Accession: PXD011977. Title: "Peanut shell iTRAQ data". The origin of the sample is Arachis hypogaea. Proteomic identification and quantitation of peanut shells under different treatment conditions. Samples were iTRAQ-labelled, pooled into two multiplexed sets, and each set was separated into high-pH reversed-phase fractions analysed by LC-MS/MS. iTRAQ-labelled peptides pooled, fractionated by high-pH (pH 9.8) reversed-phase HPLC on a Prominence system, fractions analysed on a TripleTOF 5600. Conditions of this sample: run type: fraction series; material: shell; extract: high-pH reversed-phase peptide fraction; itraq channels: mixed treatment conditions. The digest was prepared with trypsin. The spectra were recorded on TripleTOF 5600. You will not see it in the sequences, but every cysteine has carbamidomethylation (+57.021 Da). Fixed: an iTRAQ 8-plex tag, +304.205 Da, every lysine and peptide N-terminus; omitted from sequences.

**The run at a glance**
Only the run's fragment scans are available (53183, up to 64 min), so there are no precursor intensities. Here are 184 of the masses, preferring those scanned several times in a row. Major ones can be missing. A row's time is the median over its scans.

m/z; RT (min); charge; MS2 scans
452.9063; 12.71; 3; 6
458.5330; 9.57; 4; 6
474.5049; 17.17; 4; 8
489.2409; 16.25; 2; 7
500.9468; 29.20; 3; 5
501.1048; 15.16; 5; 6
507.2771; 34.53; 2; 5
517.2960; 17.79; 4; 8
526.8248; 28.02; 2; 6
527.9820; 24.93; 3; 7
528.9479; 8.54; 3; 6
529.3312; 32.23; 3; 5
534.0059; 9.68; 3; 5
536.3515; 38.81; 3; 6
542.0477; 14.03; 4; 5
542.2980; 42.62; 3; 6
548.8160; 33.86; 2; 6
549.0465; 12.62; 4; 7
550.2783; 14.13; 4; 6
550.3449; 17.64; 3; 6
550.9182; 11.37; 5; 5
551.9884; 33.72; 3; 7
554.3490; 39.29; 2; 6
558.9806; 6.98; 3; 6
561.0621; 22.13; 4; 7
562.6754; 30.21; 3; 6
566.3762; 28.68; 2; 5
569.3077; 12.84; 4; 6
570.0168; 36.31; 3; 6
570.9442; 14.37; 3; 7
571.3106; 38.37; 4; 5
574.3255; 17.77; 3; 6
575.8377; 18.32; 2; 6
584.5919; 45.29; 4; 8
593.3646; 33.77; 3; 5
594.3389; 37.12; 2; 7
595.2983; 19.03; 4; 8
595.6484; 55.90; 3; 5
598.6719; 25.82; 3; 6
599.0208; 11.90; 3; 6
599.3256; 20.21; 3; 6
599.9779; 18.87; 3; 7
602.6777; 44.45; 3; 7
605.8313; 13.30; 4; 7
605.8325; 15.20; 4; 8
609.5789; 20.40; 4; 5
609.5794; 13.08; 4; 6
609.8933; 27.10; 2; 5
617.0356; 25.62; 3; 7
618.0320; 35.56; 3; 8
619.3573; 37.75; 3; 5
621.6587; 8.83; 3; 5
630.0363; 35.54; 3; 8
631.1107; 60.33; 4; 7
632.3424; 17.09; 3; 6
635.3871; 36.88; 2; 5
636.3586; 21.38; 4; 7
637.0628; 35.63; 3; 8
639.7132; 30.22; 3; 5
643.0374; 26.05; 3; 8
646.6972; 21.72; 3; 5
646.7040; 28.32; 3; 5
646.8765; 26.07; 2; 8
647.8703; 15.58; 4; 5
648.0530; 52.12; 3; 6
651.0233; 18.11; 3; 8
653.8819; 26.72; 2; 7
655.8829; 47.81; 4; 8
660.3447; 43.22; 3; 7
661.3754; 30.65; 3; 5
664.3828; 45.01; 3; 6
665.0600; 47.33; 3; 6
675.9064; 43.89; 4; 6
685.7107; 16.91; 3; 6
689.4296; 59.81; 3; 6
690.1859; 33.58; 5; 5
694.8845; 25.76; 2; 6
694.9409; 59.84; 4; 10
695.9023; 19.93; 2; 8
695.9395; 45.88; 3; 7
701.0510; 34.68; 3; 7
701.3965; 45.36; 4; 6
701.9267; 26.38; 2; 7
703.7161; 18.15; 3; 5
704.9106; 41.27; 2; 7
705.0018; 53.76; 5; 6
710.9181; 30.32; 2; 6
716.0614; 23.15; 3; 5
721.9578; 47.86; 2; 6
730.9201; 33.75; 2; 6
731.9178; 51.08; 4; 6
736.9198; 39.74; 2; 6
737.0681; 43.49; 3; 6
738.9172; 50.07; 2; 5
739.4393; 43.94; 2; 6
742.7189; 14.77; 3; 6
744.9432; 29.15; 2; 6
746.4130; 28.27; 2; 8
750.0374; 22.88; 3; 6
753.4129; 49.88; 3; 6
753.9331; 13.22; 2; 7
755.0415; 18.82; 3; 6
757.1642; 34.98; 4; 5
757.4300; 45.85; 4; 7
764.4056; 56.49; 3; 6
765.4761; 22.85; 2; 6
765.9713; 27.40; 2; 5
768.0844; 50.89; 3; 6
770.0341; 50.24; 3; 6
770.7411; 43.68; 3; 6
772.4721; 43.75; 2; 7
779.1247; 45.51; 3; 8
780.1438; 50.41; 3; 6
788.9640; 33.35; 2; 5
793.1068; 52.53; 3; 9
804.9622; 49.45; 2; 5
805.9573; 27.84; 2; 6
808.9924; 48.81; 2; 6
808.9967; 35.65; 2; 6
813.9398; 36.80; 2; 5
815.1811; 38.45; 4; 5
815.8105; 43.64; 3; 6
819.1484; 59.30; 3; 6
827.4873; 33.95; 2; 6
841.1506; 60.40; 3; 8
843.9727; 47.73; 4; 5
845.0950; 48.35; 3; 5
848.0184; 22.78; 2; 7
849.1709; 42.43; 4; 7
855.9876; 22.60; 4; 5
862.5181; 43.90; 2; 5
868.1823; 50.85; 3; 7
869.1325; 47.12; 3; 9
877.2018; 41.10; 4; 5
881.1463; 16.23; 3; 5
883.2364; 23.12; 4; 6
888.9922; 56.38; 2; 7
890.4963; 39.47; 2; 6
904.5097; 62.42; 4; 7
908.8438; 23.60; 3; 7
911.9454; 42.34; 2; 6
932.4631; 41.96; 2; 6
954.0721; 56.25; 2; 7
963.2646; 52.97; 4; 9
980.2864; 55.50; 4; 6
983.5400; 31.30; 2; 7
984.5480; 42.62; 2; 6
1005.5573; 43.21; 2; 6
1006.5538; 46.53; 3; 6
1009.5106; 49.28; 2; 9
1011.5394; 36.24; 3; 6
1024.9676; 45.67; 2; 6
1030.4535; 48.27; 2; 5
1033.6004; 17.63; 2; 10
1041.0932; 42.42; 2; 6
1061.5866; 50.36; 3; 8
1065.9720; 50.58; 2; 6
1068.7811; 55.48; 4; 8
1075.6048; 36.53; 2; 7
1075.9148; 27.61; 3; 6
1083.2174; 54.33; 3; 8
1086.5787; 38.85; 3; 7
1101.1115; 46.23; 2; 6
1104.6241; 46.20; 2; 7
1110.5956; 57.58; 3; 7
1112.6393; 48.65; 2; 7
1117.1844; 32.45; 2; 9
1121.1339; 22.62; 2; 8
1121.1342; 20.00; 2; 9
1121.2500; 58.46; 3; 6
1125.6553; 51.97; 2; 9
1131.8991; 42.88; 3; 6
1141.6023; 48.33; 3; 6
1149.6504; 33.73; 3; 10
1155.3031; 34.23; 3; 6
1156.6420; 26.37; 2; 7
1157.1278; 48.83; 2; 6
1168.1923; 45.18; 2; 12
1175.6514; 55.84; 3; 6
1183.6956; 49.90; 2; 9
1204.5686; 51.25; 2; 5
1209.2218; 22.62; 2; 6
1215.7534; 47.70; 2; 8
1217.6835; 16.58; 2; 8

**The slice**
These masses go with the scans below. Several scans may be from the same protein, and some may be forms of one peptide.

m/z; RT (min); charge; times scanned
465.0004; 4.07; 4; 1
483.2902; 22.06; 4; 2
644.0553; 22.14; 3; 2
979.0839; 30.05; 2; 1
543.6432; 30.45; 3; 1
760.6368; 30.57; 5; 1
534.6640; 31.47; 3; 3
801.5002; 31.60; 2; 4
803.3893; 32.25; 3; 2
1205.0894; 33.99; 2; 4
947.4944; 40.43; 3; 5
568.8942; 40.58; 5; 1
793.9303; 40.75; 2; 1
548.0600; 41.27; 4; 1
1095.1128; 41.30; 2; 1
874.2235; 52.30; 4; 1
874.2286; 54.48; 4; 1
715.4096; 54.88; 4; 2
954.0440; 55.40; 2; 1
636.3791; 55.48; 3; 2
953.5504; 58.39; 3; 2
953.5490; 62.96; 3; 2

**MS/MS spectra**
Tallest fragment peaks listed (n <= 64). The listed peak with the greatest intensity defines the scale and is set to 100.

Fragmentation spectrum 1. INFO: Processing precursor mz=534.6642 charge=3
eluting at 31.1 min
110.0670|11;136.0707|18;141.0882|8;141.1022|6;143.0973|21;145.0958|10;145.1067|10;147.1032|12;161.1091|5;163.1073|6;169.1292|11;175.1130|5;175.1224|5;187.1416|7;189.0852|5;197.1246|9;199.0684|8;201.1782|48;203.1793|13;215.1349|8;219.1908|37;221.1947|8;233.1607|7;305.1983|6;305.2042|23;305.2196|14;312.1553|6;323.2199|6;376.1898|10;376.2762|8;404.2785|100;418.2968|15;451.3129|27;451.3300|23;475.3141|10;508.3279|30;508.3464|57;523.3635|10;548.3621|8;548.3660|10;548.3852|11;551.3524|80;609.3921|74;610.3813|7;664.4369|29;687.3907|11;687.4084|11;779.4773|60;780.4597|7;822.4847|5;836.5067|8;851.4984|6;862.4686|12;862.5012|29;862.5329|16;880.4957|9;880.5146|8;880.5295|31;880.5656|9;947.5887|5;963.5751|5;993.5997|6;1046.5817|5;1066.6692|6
Annotation:
404.2785 → b1
551.3524 → b2
609.3921 → y3
508.3464 → y2
862.5012 → b5-H2O
664.4369 → b3
523.3635 → a2
376.1898 → internal FLN[+0.9840]
880.5146 → b5
305.1983 → y3 2+
993.5997 → b6
Best hit: VFLN[+0.9840]TITGK (prob. 99%)

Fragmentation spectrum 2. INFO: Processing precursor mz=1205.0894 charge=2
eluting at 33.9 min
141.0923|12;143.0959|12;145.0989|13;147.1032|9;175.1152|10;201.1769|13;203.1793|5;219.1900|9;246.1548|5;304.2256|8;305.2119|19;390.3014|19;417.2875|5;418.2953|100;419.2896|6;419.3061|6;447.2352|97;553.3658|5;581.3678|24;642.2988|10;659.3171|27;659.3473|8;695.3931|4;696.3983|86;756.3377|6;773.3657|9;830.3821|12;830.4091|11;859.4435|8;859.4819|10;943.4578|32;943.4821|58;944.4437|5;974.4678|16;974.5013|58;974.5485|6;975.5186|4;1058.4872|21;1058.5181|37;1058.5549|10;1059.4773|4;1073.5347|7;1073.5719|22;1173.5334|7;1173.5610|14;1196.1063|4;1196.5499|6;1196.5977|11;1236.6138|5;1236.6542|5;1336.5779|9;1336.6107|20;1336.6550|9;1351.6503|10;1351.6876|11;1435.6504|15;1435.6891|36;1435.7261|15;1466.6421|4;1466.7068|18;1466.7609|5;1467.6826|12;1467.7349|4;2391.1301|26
Annotation:
418.2953 → b1
447.2352 → y4
696.3983 → b3
943.4578 → y9
659.3171 → y6
581.3678 → b2
1058.4872 → y10
305.2119 → tag ion
390.3014 → a1
974.4678 → b5
1435.6504 → y13
830.3821 → y8
1351.6503 → b8
773.3657 → y7
1336.5779 → y12
859.4435 → b4
1173.5334 → y11
1073.5347 → b6
756.3377 → y7-NH3
1196.5499 → precursor-NH3 2+
553.3658 → a2
1236.6138 → b7
246.1548 → y2
1466.6421 → b9
Best hit: IYDYDVYN[+0.9840]DLGNPDSNAR (prob. 99%)

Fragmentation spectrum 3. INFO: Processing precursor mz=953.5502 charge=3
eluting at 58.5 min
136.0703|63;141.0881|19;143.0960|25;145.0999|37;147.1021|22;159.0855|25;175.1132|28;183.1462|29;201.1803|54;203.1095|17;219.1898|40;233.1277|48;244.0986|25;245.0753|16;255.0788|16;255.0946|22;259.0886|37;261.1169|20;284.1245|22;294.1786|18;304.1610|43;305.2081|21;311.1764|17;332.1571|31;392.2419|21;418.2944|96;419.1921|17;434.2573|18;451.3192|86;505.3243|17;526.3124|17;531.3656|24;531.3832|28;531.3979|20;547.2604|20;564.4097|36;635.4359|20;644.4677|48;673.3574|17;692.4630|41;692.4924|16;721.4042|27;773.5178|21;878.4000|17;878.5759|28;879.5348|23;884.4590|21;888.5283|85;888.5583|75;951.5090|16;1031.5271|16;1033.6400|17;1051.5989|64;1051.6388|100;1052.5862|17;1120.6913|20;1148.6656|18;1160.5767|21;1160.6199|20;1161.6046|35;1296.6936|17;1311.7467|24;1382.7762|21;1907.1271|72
Annotation:
418.2944 → b1
451.3192 → y1
888.5283 → b5
1051.5989 → b6
644.4677 → b3
692.4630 → y4
564.4097 → y2
531.3832 → b2
773.5178 → b4
1382.7762 → b9
635.4359 → y3
1148.6656 → b7
Best hit: LLIEDYPYAADGLEIWGAIK (prob. 99%)

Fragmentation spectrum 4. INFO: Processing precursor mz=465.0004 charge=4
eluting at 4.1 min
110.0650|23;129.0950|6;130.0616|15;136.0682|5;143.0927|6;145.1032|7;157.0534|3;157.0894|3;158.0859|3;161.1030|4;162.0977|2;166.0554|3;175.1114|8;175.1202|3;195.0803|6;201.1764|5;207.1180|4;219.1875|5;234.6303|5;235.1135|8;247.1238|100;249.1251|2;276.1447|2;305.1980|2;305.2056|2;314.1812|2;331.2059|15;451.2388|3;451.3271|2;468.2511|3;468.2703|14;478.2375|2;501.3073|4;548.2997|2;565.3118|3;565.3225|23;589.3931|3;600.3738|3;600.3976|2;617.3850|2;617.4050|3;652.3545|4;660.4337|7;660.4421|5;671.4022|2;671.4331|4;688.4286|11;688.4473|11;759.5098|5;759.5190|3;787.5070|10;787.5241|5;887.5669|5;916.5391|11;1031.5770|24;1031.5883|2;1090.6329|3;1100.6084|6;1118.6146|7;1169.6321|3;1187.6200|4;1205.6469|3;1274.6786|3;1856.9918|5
Annotation:
1031.5770 → b7
565.3225 → y5
331.2059 → y3
468.2703 → y4
688.4473 → b4
787.5070 → b5
1118.6146 → b8
1100.6084 → b8-H2O
1856.9918 → precursor
652.3545 → y6
501.3073 → b2-NH3
759.5190 → a5
451.2388 → y4-NH3
600.3738 → b3-NH3
1274.6786 → b10-H2O
1205.6469 → b9
175.1202 → y1
617.4050 → b3
276.1447 → y8 3+
314.1812 → y3-NH3
548.2997 → y5-NH3
Best hit: RGVAVEDSSSPHGVR (prob. 99%)

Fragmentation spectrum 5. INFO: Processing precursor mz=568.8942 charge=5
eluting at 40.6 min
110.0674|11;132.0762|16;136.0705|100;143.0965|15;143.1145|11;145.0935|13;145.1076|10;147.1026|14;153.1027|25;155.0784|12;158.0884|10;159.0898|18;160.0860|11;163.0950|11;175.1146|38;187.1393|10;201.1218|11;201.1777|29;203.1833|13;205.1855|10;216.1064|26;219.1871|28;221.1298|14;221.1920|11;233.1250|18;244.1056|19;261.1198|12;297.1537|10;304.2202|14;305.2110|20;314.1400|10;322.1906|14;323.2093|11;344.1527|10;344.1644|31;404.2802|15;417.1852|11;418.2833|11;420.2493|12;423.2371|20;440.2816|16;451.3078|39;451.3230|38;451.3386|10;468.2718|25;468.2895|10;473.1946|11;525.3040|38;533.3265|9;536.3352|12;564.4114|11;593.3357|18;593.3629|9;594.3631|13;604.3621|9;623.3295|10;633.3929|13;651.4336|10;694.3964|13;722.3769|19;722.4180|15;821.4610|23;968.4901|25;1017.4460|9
Annotation:
525.3040 → b2
468.2718 → b1
968.4901 → b6
821.4610 → b5
423.2371 → y3
722.3769 → y6
593.3357 → y5
440.2816 → a1
322.1906 → y2
594.3631 → a3
Best hit: YGPAQM[+15.9949]PYTLLYPSSEEGLTFR (prob. 90%)

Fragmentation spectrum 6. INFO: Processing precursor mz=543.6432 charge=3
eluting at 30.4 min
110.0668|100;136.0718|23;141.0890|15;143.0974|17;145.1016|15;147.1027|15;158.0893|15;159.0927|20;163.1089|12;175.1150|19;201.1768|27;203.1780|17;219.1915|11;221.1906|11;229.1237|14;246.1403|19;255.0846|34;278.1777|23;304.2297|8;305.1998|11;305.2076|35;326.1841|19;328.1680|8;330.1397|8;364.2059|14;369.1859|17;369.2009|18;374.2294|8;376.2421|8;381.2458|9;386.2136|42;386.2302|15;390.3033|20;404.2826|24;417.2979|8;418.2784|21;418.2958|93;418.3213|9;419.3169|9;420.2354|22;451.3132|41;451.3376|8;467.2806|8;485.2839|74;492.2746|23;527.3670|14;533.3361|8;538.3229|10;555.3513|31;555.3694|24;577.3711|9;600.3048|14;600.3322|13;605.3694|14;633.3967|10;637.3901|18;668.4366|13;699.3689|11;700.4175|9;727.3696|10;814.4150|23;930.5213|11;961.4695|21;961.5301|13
Annotation:
418.2958 → b1
485.2839 → y5
386.2136 → y4
555.3513 → b2
278.1777 → b2 2+
814.4150 → y8
961.4695 → y9
390.3033 → a1
369.1859 → y4-NH3
158.0893 → y1-NH3
600.3048 → y6
527.3670 → a2
668.4366 → b3
699.3689 → y7
930.5213 → b5
Best hit: IHLFDVDVPGGR (prob. 99%)

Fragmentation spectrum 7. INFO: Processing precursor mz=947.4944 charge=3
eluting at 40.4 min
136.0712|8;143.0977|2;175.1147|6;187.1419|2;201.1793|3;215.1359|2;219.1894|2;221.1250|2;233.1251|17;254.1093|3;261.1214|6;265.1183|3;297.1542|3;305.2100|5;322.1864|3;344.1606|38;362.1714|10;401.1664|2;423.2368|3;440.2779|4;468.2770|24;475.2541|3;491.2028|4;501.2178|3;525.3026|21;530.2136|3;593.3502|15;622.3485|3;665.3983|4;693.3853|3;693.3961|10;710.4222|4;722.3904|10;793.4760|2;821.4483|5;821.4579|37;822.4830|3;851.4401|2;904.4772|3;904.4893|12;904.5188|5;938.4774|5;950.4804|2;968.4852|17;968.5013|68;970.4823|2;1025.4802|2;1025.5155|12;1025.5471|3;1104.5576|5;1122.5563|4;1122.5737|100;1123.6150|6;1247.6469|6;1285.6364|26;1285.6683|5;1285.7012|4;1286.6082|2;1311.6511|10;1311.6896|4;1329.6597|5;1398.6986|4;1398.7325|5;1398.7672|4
The same neutral mass as scan 5, in a different charge state and at about the same time. Recurring here: that scan's b1, b2, b5, b6, y2, y3, y5 and y6.
Annotation:
344.1606 → internal PYT-H2O
468.2770 → b1
525.3026 → b2
968.4852 → b6
593.3502 → y5
904.4893 → b6-CH4SO
362.1714 → internal PYT
1311.6511 → b9-H2O
722.3904 → y6
821.4483 → b5
1329.6597 → b9
1122.5563 → y10
440.2779 → a1
665.3983 → a4
1398.6986 → y12
622.3485 → b3
423.2368 → y3
693.3853 → b4
297.1542 → internal PAQ
475.2541 → internal PYTL
322.1864 → y2
530.2136 → internal PSSEE
851.4401 → y7
401.1664 → internal PSSE
1025.4802 → y9
950.4804 → b6-H2O
Best hit: YGPAQM[+15.9949]PYTLLYPSSEEGLTFR (prob. 99%)

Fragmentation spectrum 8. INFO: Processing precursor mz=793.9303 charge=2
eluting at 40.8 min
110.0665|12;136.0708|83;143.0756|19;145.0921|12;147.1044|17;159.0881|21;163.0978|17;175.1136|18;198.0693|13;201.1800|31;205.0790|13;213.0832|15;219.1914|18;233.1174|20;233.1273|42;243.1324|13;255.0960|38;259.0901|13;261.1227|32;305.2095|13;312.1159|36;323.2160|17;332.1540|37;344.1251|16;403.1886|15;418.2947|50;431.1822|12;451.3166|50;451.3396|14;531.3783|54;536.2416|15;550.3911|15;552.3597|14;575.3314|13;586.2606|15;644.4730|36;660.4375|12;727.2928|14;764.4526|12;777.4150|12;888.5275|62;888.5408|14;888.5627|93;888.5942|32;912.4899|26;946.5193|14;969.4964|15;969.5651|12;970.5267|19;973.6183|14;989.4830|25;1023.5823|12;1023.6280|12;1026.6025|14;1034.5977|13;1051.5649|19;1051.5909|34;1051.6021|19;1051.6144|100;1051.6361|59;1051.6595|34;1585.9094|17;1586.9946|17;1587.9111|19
Against scan 3, the neutral mass is about 1271.78 Da lighter. Recurring here: that scan's b1, b2, b3, b5 and b6.
Annotation:
531.3783 → b2
418.2947 → b1
644.4730 → b3
1051.6021 → b6
536.2416 → y5
888.5408 → b5
205.0790 → y2
Best hit: LLIEDYPYAAD (prob. 70%)

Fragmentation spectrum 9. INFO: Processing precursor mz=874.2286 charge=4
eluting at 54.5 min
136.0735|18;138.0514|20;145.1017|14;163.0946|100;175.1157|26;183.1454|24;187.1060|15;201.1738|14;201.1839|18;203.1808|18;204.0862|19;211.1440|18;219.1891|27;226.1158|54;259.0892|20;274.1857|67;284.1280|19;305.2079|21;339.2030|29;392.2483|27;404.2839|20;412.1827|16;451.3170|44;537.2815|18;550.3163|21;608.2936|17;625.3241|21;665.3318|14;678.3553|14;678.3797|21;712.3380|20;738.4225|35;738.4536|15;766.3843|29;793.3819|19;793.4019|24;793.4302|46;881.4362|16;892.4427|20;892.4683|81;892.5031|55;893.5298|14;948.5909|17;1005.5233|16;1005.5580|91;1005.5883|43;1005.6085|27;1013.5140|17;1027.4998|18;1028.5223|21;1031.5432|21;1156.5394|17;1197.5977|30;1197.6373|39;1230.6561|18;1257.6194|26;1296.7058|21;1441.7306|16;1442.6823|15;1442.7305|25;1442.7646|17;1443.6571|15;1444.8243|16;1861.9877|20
Annotation:
1005.5580 → b7
892.4683 → b6
274.1857 → y2
339.2030 → internal IPQ
766.3843 → y6
392.2483 → b1
175.1157 → y1
793.4019 → b5
550.3163 → b3
678.3797 → b4
1027.4998 → y8
1230.6561 → b9
1156.5394 → y9
1442.6823 → y12
665.3318 → y5
Best hit: SASQN[+0.9840]VIPQLQSALPLVGQTEFNTFEDVR (prob. 98%)

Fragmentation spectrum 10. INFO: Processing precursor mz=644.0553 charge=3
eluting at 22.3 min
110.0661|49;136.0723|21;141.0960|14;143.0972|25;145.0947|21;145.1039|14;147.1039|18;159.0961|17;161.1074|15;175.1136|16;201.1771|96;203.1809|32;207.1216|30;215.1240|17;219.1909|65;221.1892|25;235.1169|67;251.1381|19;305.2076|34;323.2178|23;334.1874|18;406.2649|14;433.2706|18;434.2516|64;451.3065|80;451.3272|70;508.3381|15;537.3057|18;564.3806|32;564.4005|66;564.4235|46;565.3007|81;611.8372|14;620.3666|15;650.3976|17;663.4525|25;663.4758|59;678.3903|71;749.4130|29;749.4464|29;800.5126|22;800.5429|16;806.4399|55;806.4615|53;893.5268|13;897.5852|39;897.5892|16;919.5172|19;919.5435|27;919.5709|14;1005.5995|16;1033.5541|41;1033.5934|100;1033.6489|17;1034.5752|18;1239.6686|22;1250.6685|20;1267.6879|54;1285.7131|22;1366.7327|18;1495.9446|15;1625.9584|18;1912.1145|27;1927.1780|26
Annotation:
565.3007 → b2
678.3903 → b3
564.4005 → y2
434.2516 → b1
663.4758 → y3
806.4399 → b5
1267.6879 → b9
1033.5541 → b7
897.5852 → y5
749.4130 → b4
1250.6685 → b9-NH3
919.5172 → b6
537.3057 → a2
1366.7327 → b10
334.1874 → internal PHV
650.3976 → a3
800.5429 → y4
406.2649 → a1
Best hit: EMIAGLNPHVIK (prob. 99%)

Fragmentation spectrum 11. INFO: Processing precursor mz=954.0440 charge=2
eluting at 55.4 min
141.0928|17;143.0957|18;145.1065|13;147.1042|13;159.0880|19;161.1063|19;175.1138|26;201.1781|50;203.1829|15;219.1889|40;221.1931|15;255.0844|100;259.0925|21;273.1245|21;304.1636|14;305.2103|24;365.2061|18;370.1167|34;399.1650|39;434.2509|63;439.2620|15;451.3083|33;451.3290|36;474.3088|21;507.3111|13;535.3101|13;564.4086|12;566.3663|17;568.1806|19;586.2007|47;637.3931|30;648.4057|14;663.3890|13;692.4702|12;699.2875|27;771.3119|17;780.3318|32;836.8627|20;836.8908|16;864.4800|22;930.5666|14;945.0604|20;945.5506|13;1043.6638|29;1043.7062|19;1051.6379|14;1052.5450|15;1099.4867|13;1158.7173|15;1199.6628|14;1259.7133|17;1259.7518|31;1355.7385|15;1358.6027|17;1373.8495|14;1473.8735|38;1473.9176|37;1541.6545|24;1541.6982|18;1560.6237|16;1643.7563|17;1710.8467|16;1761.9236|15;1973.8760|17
Annotation:
434.2509 → b1
1473.8735 → y13
1043.6638 → y9
864.4800 → b5
474.3088 → y4
945.0604 → precursor-H2O 2+
1259.7133 → y11
648.4057 → b3
930.5666 → y8
535.3101 → b2
507.3111 → a2
945.5506 → precursor-NH3 2+
Best hit: ETLTDLTIIEVLSR (prob. 90%)

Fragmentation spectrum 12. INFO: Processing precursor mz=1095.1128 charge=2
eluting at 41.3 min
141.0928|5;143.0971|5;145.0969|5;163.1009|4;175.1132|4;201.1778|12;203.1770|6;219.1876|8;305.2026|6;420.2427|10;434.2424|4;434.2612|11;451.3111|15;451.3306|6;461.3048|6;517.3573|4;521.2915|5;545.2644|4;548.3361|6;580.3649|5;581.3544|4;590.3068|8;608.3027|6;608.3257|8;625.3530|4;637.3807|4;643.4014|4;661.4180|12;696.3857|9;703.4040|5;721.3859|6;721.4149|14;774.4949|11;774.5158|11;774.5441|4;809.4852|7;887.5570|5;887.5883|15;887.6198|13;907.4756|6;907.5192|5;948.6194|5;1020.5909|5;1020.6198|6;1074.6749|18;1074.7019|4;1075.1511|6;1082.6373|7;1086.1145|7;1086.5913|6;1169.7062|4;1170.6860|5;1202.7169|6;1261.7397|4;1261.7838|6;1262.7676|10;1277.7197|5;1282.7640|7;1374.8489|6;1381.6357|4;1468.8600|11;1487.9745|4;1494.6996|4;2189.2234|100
Annotation:
2189.2234 → precursor
721.4149 → b4
434.2612 → b1
590.3068 → b3-H2O
608.3257 → b3
1282.7640 → y9
1082.6373 → y7
1086.1145 → precursor-H2O 2+
907.4756 → b5
1086.5913 → precursor-NH3 2+
451.3306 → y1
521.2915 → b2
1020.5909 → b6
1277.7197 → b9
580.3649 → y2
703.4040 → b4-H2O
Best hit: ESSIWLSLGGFQEK (prob. 99%)

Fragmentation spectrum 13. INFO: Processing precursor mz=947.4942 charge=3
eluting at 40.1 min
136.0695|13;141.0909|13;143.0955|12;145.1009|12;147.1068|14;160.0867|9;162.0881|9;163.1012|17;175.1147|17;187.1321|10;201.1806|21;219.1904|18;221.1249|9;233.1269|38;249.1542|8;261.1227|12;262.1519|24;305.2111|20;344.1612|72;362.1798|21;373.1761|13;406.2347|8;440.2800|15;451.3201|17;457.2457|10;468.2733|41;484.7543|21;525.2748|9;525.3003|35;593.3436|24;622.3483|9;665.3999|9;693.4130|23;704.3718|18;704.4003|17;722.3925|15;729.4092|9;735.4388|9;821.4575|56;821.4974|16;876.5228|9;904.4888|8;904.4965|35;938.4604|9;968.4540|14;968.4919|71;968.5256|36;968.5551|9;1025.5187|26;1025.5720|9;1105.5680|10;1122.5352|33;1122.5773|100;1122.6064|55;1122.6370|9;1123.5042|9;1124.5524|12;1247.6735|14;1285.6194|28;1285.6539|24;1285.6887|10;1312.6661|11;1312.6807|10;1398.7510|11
Same precursor as scan 7 and at about the same time. Recurring here: that scan's b1, b2, b3, b5, b6, y5, y6 and y10.
Annotation:
968.4919 → b6
821.4575 → b5
468.2733 → b1
525.3003 → b2
1122.5352 → y10
1285.6194 → y11
593.3436 → y5
704.3718 → y6-H2O
440.2800 → a1
722.3925 → y6
622.3483 → b3
938.4604 → y8
904.4888 → b6-CH4SO
Best hit: YGPAQM[+15.9949]PYTLLYPSSEEGLTFR (prob. 90%)

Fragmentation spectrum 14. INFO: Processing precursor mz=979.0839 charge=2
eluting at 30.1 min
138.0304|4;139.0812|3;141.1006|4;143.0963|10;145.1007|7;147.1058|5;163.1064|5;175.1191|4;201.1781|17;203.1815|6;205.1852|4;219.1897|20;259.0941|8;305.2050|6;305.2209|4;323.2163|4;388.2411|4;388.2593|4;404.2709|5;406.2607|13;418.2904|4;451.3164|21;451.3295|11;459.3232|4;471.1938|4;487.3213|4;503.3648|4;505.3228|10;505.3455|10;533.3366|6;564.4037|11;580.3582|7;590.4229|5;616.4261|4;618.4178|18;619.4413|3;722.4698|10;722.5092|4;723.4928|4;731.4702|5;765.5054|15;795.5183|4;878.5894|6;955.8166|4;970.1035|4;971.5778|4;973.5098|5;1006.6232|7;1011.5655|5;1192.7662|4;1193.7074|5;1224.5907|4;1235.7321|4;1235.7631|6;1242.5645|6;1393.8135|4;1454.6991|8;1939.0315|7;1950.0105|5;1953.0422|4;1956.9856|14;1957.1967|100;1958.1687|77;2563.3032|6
Annotation:
451.3164 → y1
618.4178 → b3
406.2607 → b1
564.4037 → y2
722.4698 → y4
505.3228 → b2
1006.6232 → b6
590.4229 → a3
487.3213 → b2-H2O
Best hit: TVLFLQNDGTLK (prob. 99%)

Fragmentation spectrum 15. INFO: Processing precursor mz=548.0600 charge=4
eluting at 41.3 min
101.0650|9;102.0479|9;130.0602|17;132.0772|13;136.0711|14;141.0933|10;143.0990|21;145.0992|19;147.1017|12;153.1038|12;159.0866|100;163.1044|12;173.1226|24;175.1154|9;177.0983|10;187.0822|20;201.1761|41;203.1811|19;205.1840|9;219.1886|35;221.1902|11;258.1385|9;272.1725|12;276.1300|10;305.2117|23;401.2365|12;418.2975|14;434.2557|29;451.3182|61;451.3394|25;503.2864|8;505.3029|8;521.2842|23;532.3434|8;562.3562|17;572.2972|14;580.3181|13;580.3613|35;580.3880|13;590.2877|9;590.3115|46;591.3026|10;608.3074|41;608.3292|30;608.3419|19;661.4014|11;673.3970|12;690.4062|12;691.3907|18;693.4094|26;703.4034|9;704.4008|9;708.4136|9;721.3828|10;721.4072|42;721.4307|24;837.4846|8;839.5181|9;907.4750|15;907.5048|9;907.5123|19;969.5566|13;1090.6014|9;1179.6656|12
The same neutral mass as scan 12, at another charge and at about the same time. Shared peaks include that scan's b1, b2, b3, b4, b5 and y2.
Annotation:
451.3182 → y1
590.3115 → b3-H2O
721.4072 → b4
580.3613 → y2
608.3292 → b3
434.2557 → b1
693.4094 → a4
521.2842 → b2
305.2117 → tag ion
691.3907 → y3-NH3
562.3562 → y2-H2O
907.4750 → b5
580.3181 → a3
690.4062 → y3-H2O
703.4034 → b4-H2O
708.4136 → y3
503.2864 → b2-H2O
837.4846 → y4-H2O
Best hit: ESSIWLSLGGFQEK (prob. 99%)

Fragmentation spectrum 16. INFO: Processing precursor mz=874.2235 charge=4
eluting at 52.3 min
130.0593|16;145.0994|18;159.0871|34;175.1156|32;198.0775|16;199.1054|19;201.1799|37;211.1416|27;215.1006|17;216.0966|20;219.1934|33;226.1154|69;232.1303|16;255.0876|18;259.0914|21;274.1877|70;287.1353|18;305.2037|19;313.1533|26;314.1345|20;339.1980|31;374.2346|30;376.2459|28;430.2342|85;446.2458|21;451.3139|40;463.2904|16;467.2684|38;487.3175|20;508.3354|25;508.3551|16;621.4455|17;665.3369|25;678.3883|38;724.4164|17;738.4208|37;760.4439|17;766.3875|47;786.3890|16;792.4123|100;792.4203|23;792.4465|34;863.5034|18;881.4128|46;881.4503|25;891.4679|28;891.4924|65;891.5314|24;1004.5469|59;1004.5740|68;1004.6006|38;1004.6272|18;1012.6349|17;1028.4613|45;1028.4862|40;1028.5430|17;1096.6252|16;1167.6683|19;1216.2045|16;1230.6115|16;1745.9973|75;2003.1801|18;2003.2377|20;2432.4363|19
The same precursor as scan 9, but 2 min earlier. A modification may sit on another residue here, which would move the fragments between the two sites. The peaks in common include that scan's b4, y1, y2, y5 and y6.
Annotation:
792.4123 → b5
274.1877 → y2
1004.5740 → b7
891.4924 → b6
766.3875 → y6
881.4128 → y7
1028.4613 → y8
678.3883 → b4
467.2684 → internal PQLQ
175.1156 → y1
665.3369 → y5
287.1353 → internal ASQ
463.2904 → b2
Best hit: SASQNVIPQLQSALPLVGQTEFN[+0.9840]TFEDVR (prob. 90%)

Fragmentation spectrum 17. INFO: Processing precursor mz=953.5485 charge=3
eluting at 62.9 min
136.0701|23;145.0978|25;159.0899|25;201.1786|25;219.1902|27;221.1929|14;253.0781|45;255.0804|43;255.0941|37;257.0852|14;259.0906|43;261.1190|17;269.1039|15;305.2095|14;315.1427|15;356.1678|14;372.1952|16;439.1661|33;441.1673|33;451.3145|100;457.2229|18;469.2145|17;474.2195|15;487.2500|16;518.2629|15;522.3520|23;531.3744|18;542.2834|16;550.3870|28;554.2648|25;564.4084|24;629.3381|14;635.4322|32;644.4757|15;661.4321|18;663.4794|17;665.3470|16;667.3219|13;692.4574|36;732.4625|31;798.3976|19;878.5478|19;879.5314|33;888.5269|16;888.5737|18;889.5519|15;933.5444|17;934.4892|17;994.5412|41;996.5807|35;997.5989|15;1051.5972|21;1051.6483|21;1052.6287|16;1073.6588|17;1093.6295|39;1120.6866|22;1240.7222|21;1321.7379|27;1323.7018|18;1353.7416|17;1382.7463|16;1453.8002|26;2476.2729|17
Same precursor as scan 3, but 4 min later. Shared peaks include that scan's b3, b5, b6, b9, y1, y2, y3 and y4.
Annotation:
451.3145 → y1
692.4574 → y4
635.4322 → y3
1453.8002 → b10
159.0899 → imm W
564.4084 → y2
1120.6866 → y7
1051.5972 → b6
878.5478 → y5
531.3744 → b2
888.5269 → b5
1382.7463 → b9
315.1427 → internal WGA
644.4757 → b3
305.2095 → tag ion
Best hit: LLIEDYPYAADGLEIWGAIK (prob. 99%)

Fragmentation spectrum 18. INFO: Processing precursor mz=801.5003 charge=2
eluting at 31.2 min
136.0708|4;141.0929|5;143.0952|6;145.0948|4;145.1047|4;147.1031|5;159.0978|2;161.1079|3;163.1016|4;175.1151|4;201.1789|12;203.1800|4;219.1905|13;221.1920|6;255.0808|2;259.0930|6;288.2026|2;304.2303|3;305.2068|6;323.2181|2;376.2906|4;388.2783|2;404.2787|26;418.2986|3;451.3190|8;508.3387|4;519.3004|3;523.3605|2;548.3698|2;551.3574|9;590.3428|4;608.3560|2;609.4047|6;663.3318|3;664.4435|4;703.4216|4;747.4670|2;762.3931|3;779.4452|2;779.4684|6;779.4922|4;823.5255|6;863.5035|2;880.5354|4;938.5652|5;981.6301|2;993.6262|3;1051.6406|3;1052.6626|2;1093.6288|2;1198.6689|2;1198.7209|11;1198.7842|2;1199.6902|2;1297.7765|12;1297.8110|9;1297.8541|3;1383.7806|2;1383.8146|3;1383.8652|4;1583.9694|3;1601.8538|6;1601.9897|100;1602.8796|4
Same neutral mass as scan 1, at another charge and at about the same time. Shared peaks include scan 1's b1, b2, b3, y2 and y3.
Annotation:
1601.9897 → precursor
404.2787 → b1
1198.7209 → y8
551.3574 → b2
451.3190 → y1
779.4684 → b4
823.5255 → y5
609.4047 → y3
938.5652 → y6
508.3387 → y2
376.2906 → a1
664.4435 → b3
1051.6406 → y7
863.5035 → b5-NH3
523.3605 → a2
Best hit: VFLN[+0.9840]TITGK (prob. 99%)

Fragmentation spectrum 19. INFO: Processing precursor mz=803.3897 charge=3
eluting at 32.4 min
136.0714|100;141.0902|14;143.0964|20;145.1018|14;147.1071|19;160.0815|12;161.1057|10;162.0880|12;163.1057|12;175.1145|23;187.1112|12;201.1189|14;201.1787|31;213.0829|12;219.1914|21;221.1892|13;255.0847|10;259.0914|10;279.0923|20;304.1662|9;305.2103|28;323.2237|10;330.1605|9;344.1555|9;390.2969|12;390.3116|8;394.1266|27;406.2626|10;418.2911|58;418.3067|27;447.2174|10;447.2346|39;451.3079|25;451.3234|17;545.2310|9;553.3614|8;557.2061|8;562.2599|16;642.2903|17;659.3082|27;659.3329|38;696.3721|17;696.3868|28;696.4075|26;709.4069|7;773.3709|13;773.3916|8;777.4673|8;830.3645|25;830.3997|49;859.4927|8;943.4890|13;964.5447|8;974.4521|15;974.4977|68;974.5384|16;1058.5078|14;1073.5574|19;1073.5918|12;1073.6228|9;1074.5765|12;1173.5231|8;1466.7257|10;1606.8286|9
Compared with scan 2, the neutral mass is about 1.02 Da lighter. Recurring here: that scan's b1, b3, b6, y4, y6 and y8.
Annotation:
418.2911 → b1
447.2346 → y4
696.3868 → b3
305.2103 → tag ion
394.1266 → internal DYD
659.3082 → y6
830.3645 → y8
1073.5574 → b6
642.2903 → y6-NH3
562.2599 → y5
390.2969 → a1
545.2310 → y5-NH3
330.1605 → y6 2+
553.3614 → a2
Best hit: IYDYDVYNDLGNPDSNAR (prob. 90%)

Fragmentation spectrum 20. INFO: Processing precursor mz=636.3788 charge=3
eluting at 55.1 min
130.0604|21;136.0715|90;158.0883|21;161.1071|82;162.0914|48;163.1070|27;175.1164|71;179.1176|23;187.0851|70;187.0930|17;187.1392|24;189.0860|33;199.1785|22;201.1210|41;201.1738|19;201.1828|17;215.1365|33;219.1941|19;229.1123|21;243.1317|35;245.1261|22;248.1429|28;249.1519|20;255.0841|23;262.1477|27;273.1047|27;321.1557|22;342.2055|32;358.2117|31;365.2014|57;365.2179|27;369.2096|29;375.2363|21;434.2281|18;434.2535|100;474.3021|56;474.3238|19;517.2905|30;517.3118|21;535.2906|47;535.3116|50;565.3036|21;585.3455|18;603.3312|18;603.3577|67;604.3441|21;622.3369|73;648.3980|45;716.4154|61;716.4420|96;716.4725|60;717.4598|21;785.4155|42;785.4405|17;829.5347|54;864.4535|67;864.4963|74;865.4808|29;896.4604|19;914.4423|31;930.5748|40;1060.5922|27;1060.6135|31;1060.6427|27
Same neutral mass as scan 11, in a different charge state and at about the same time. Shared peaks include that scan's b1, b2, b3, y4 and y8.
Annotation:
434.2535 → b1
716.4420 → y6
175.1164 → y1
864.4535 → b5
603.3577 → y5
474.3021 → y4
535.3116 → b2
648.3980 → b3
930.5748 → y8
342.2055 → internal IEV
358.2117 → y3-NH3
517.2905 → b2-H2O
1060.5922 → b7-H2O
262.1477 → y2
179.1176 → y3-H2O 2+
245.1261 → y2-NH3
375.2363 → y3
585.3455 → y5-H2O
Best hit: ETLTDLTIIEVLSR (prob. 99%)

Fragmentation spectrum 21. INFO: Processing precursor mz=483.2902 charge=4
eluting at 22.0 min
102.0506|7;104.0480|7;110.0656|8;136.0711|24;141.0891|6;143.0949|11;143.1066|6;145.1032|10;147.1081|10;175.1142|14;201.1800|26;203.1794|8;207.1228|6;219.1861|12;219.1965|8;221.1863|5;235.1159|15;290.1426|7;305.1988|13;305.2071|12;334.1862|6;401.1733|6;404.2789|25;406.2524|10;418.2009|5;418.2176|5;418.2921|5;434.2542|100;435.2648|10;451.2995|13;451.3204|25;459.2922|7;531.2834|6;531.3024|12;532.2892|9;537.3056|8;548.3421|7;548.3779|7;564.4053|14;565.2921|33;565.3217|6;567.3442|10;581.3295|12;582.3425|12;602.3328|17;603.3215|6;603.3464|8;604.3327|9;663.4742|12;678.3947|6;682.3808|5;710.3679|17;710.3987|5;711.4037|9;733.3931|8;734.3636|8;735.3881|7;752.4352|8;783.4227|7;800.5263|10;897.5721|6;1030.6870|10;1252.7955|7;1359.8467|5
Same neutral mass as scan 10, at another charge and at about the same time. The peaks in common include that scan's b1, b2, y2, y3, y4 and y5.
Annotation:
434.2542 → b1
565.2921 → b2
451.3204 → y1
564.4053 → y2
663.4742 → y3
406.2524 → a1
800.5263 → y4
537.3056 → a2
334.1862 → internal PHV
897.5721 → y5
Best hit: EMIAGLNPHVIK (prob. 99%)

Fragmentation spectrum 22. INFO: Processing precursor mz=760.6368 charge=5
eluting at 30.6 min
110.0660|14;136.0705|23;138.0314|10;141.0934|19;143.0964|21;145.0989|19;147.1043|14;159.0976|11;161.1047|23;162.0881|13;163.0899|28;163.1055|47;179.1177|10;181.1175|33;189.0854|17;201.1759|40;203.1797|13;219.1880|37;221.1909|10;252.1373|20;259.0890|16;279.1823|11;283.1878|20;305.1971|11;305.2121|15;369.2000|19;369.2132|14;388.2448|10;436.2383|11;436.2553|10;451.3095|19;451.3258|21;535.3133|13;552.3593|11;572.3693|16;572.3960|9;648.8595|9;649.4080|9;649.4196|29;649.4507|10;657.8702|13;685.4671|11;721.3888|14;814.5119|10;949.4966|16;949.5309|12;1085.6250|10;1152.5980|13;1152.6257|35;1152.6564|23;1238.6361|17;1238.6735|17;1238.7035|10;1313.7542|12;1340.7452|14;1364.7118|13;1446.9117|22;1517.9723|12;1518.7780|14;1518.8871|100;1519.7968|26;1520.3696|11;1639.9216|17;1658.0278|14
Annotation:
649.4196 → y3
1446.9117 → b8
451.3258 → y1
572.3693 → b3
305.2121 → tag ion
1658.0278 → b10
1313.7542 → y9
685.4671 → b4
552.3593 → y2
814.5119 → b5
648.8595 → y9-NH3 2+
Best hit: PVAIELSKPNPQGDNYGPISTVYTPTK (prob. 90%)

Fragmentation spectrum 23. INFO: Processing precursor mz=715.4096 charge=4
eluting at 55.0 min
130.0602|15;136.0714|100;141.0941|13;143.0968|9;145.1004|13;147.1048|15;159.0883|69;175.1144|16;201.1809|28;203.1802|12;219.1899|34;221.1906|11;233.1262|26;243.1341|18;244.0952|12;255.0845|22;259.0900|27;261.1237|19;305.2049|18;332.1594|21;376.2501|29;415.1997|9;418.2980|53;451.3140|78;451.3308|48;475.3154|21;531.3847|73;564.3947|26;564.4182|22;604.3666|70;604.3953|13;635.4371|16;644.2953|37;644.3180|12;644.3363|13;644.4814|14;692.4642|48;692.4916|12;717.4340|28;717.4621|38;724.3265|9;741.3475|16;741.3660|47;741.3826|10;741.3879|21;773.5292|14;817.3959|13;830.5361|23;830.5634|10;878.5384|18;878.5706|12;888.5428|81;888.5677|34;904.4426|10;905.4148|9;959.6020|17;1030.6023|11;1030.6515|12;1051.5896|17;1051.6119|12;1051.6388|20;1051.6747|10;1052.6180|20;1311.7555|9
The same neutral mass as scan 17, at another charge, but 8 min earlier. The peaks in common include scan 17's b2, b5, b6, y1, y2, y3, y4 and y5.
Annotation:
888.5428 → b5
451.3140 → y1
531.3847 → b2
418.2980 → b1
692.4642 → y4
564.3947 → y2
332.1594 → internal PYA
878.5384 → y5
1051.5896 → b6
635.4371 → y3
Best hit: LLIEDYPYAADGLEIWGAIK (prob. 90%)

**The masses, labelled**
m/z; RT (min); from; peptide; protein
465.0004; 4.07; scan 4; RGVAVEDSSSPHGVR; Lipoxygenase (A0A444XH89)
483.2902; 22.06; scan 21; EMIAGLNPHVIK; Lipoxygenase (A0A444XH89)
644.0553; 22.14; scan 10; EMIAGLNPHVIK; Lipoxygenase (A0A444XH89)
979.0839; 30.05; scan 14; TVLFLQNDGTLK; Lipoxygenase (A0A444XH89)
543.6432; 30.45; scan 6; IHLFDVDVPGGR; CN hydrolase domain-containing protein (A0A445BDU7)
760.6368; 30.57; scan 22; PVAIELSKPNPQGDNYGPISTVYTPTK; Lipoxygenase (A0A444XH89)
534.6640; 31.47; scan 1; VFLN[+0.9840]TITGK; Lipoxygenase (A0A444XH89)
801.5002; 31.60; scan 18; VFLN[+0.9840]TITGK; Lipoxygenase (A0A444XH89)
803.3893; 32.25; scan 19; IYDYDVYNDLGNPDSNAR; Lipoxygenase (A0A444XH89)
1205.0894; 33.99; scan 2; IYDYDVYN[+0.9840]DLGNPDSNAR; Lipoxygenase (A0A444XH89)
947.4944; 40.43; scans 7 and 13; YGPAQM[+15.9949]PYTLLYPSSEEGLTFR; Lipoxygenase (A0A444XH89)
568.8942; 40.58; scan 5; YGPAQM[+15.9949]PYTLLYPSSEEGLTFR; Lipoxygenase (A0A444XH89)
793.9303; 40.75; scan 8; LLIEDYPYAAD (uncertain); Lipoxygenase (A0A444XH89), if the peptide is right
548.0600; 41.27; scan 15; ESSIWLSLGGFQEK; CN hydrolase domain-containing protein (A0A445BDU7)
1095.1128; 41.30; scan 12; ESSIWLSLGGFQEK; CN hydrolase domain-containing protein (A0A445BDU7)
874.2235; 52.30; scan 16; SASQNVIPQLQSALPLVGQTEFN[+0.9840]TFEDVR; Lipoxygenase (A0A444XH89)
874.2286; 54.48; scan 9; SASQN[+0.9840]VIPQLQSALPLVGQTEFNTFEDVR; Lipoxygenase (A0A444XH89)
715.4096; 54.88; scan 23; LLIEDYPYAADGLEIWGAIK; Lipoxygenase (A0A444XH89)
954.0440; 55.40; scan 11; ETLTDLTIIEVLSR; Lipoxygenase (A0A444XH89)
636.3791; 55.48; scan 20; ETLTDLTIIEVLSR; Lipoxygenase (A0A444XH89)
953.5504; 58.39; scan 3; LLIEDYPYAADGLEIWGAIK; Lipoxygenase (A0A444XH89)
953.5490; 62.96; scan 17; LLIEDYPYAADGLEIWGAIK; Lipoxygenase (A0A444XH89)

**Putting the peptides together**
- Scans 1, 2, 3, 4, 5, 7, 9, 10, 11, 13, 14, 16, 17, 18, 19, 20, 21, 22 and 23: 10 peptides of Lipoxygenase (Ahy_B09g095845, A0A444XH89). These scans cover residues 211-228, 289-317, 376-387, 461-499, 616-650, 761-769, 771-784 and 838-859 of its 867 residues. Scan 8 may belong here too.
- Scans 6, 12 and 15: 2 peptides of CN hydrolase domain-containing protein (Ahy_A09g041775, A0A445BDU7). These scans cover residues 103-116 and 143-154 of its 320 residues.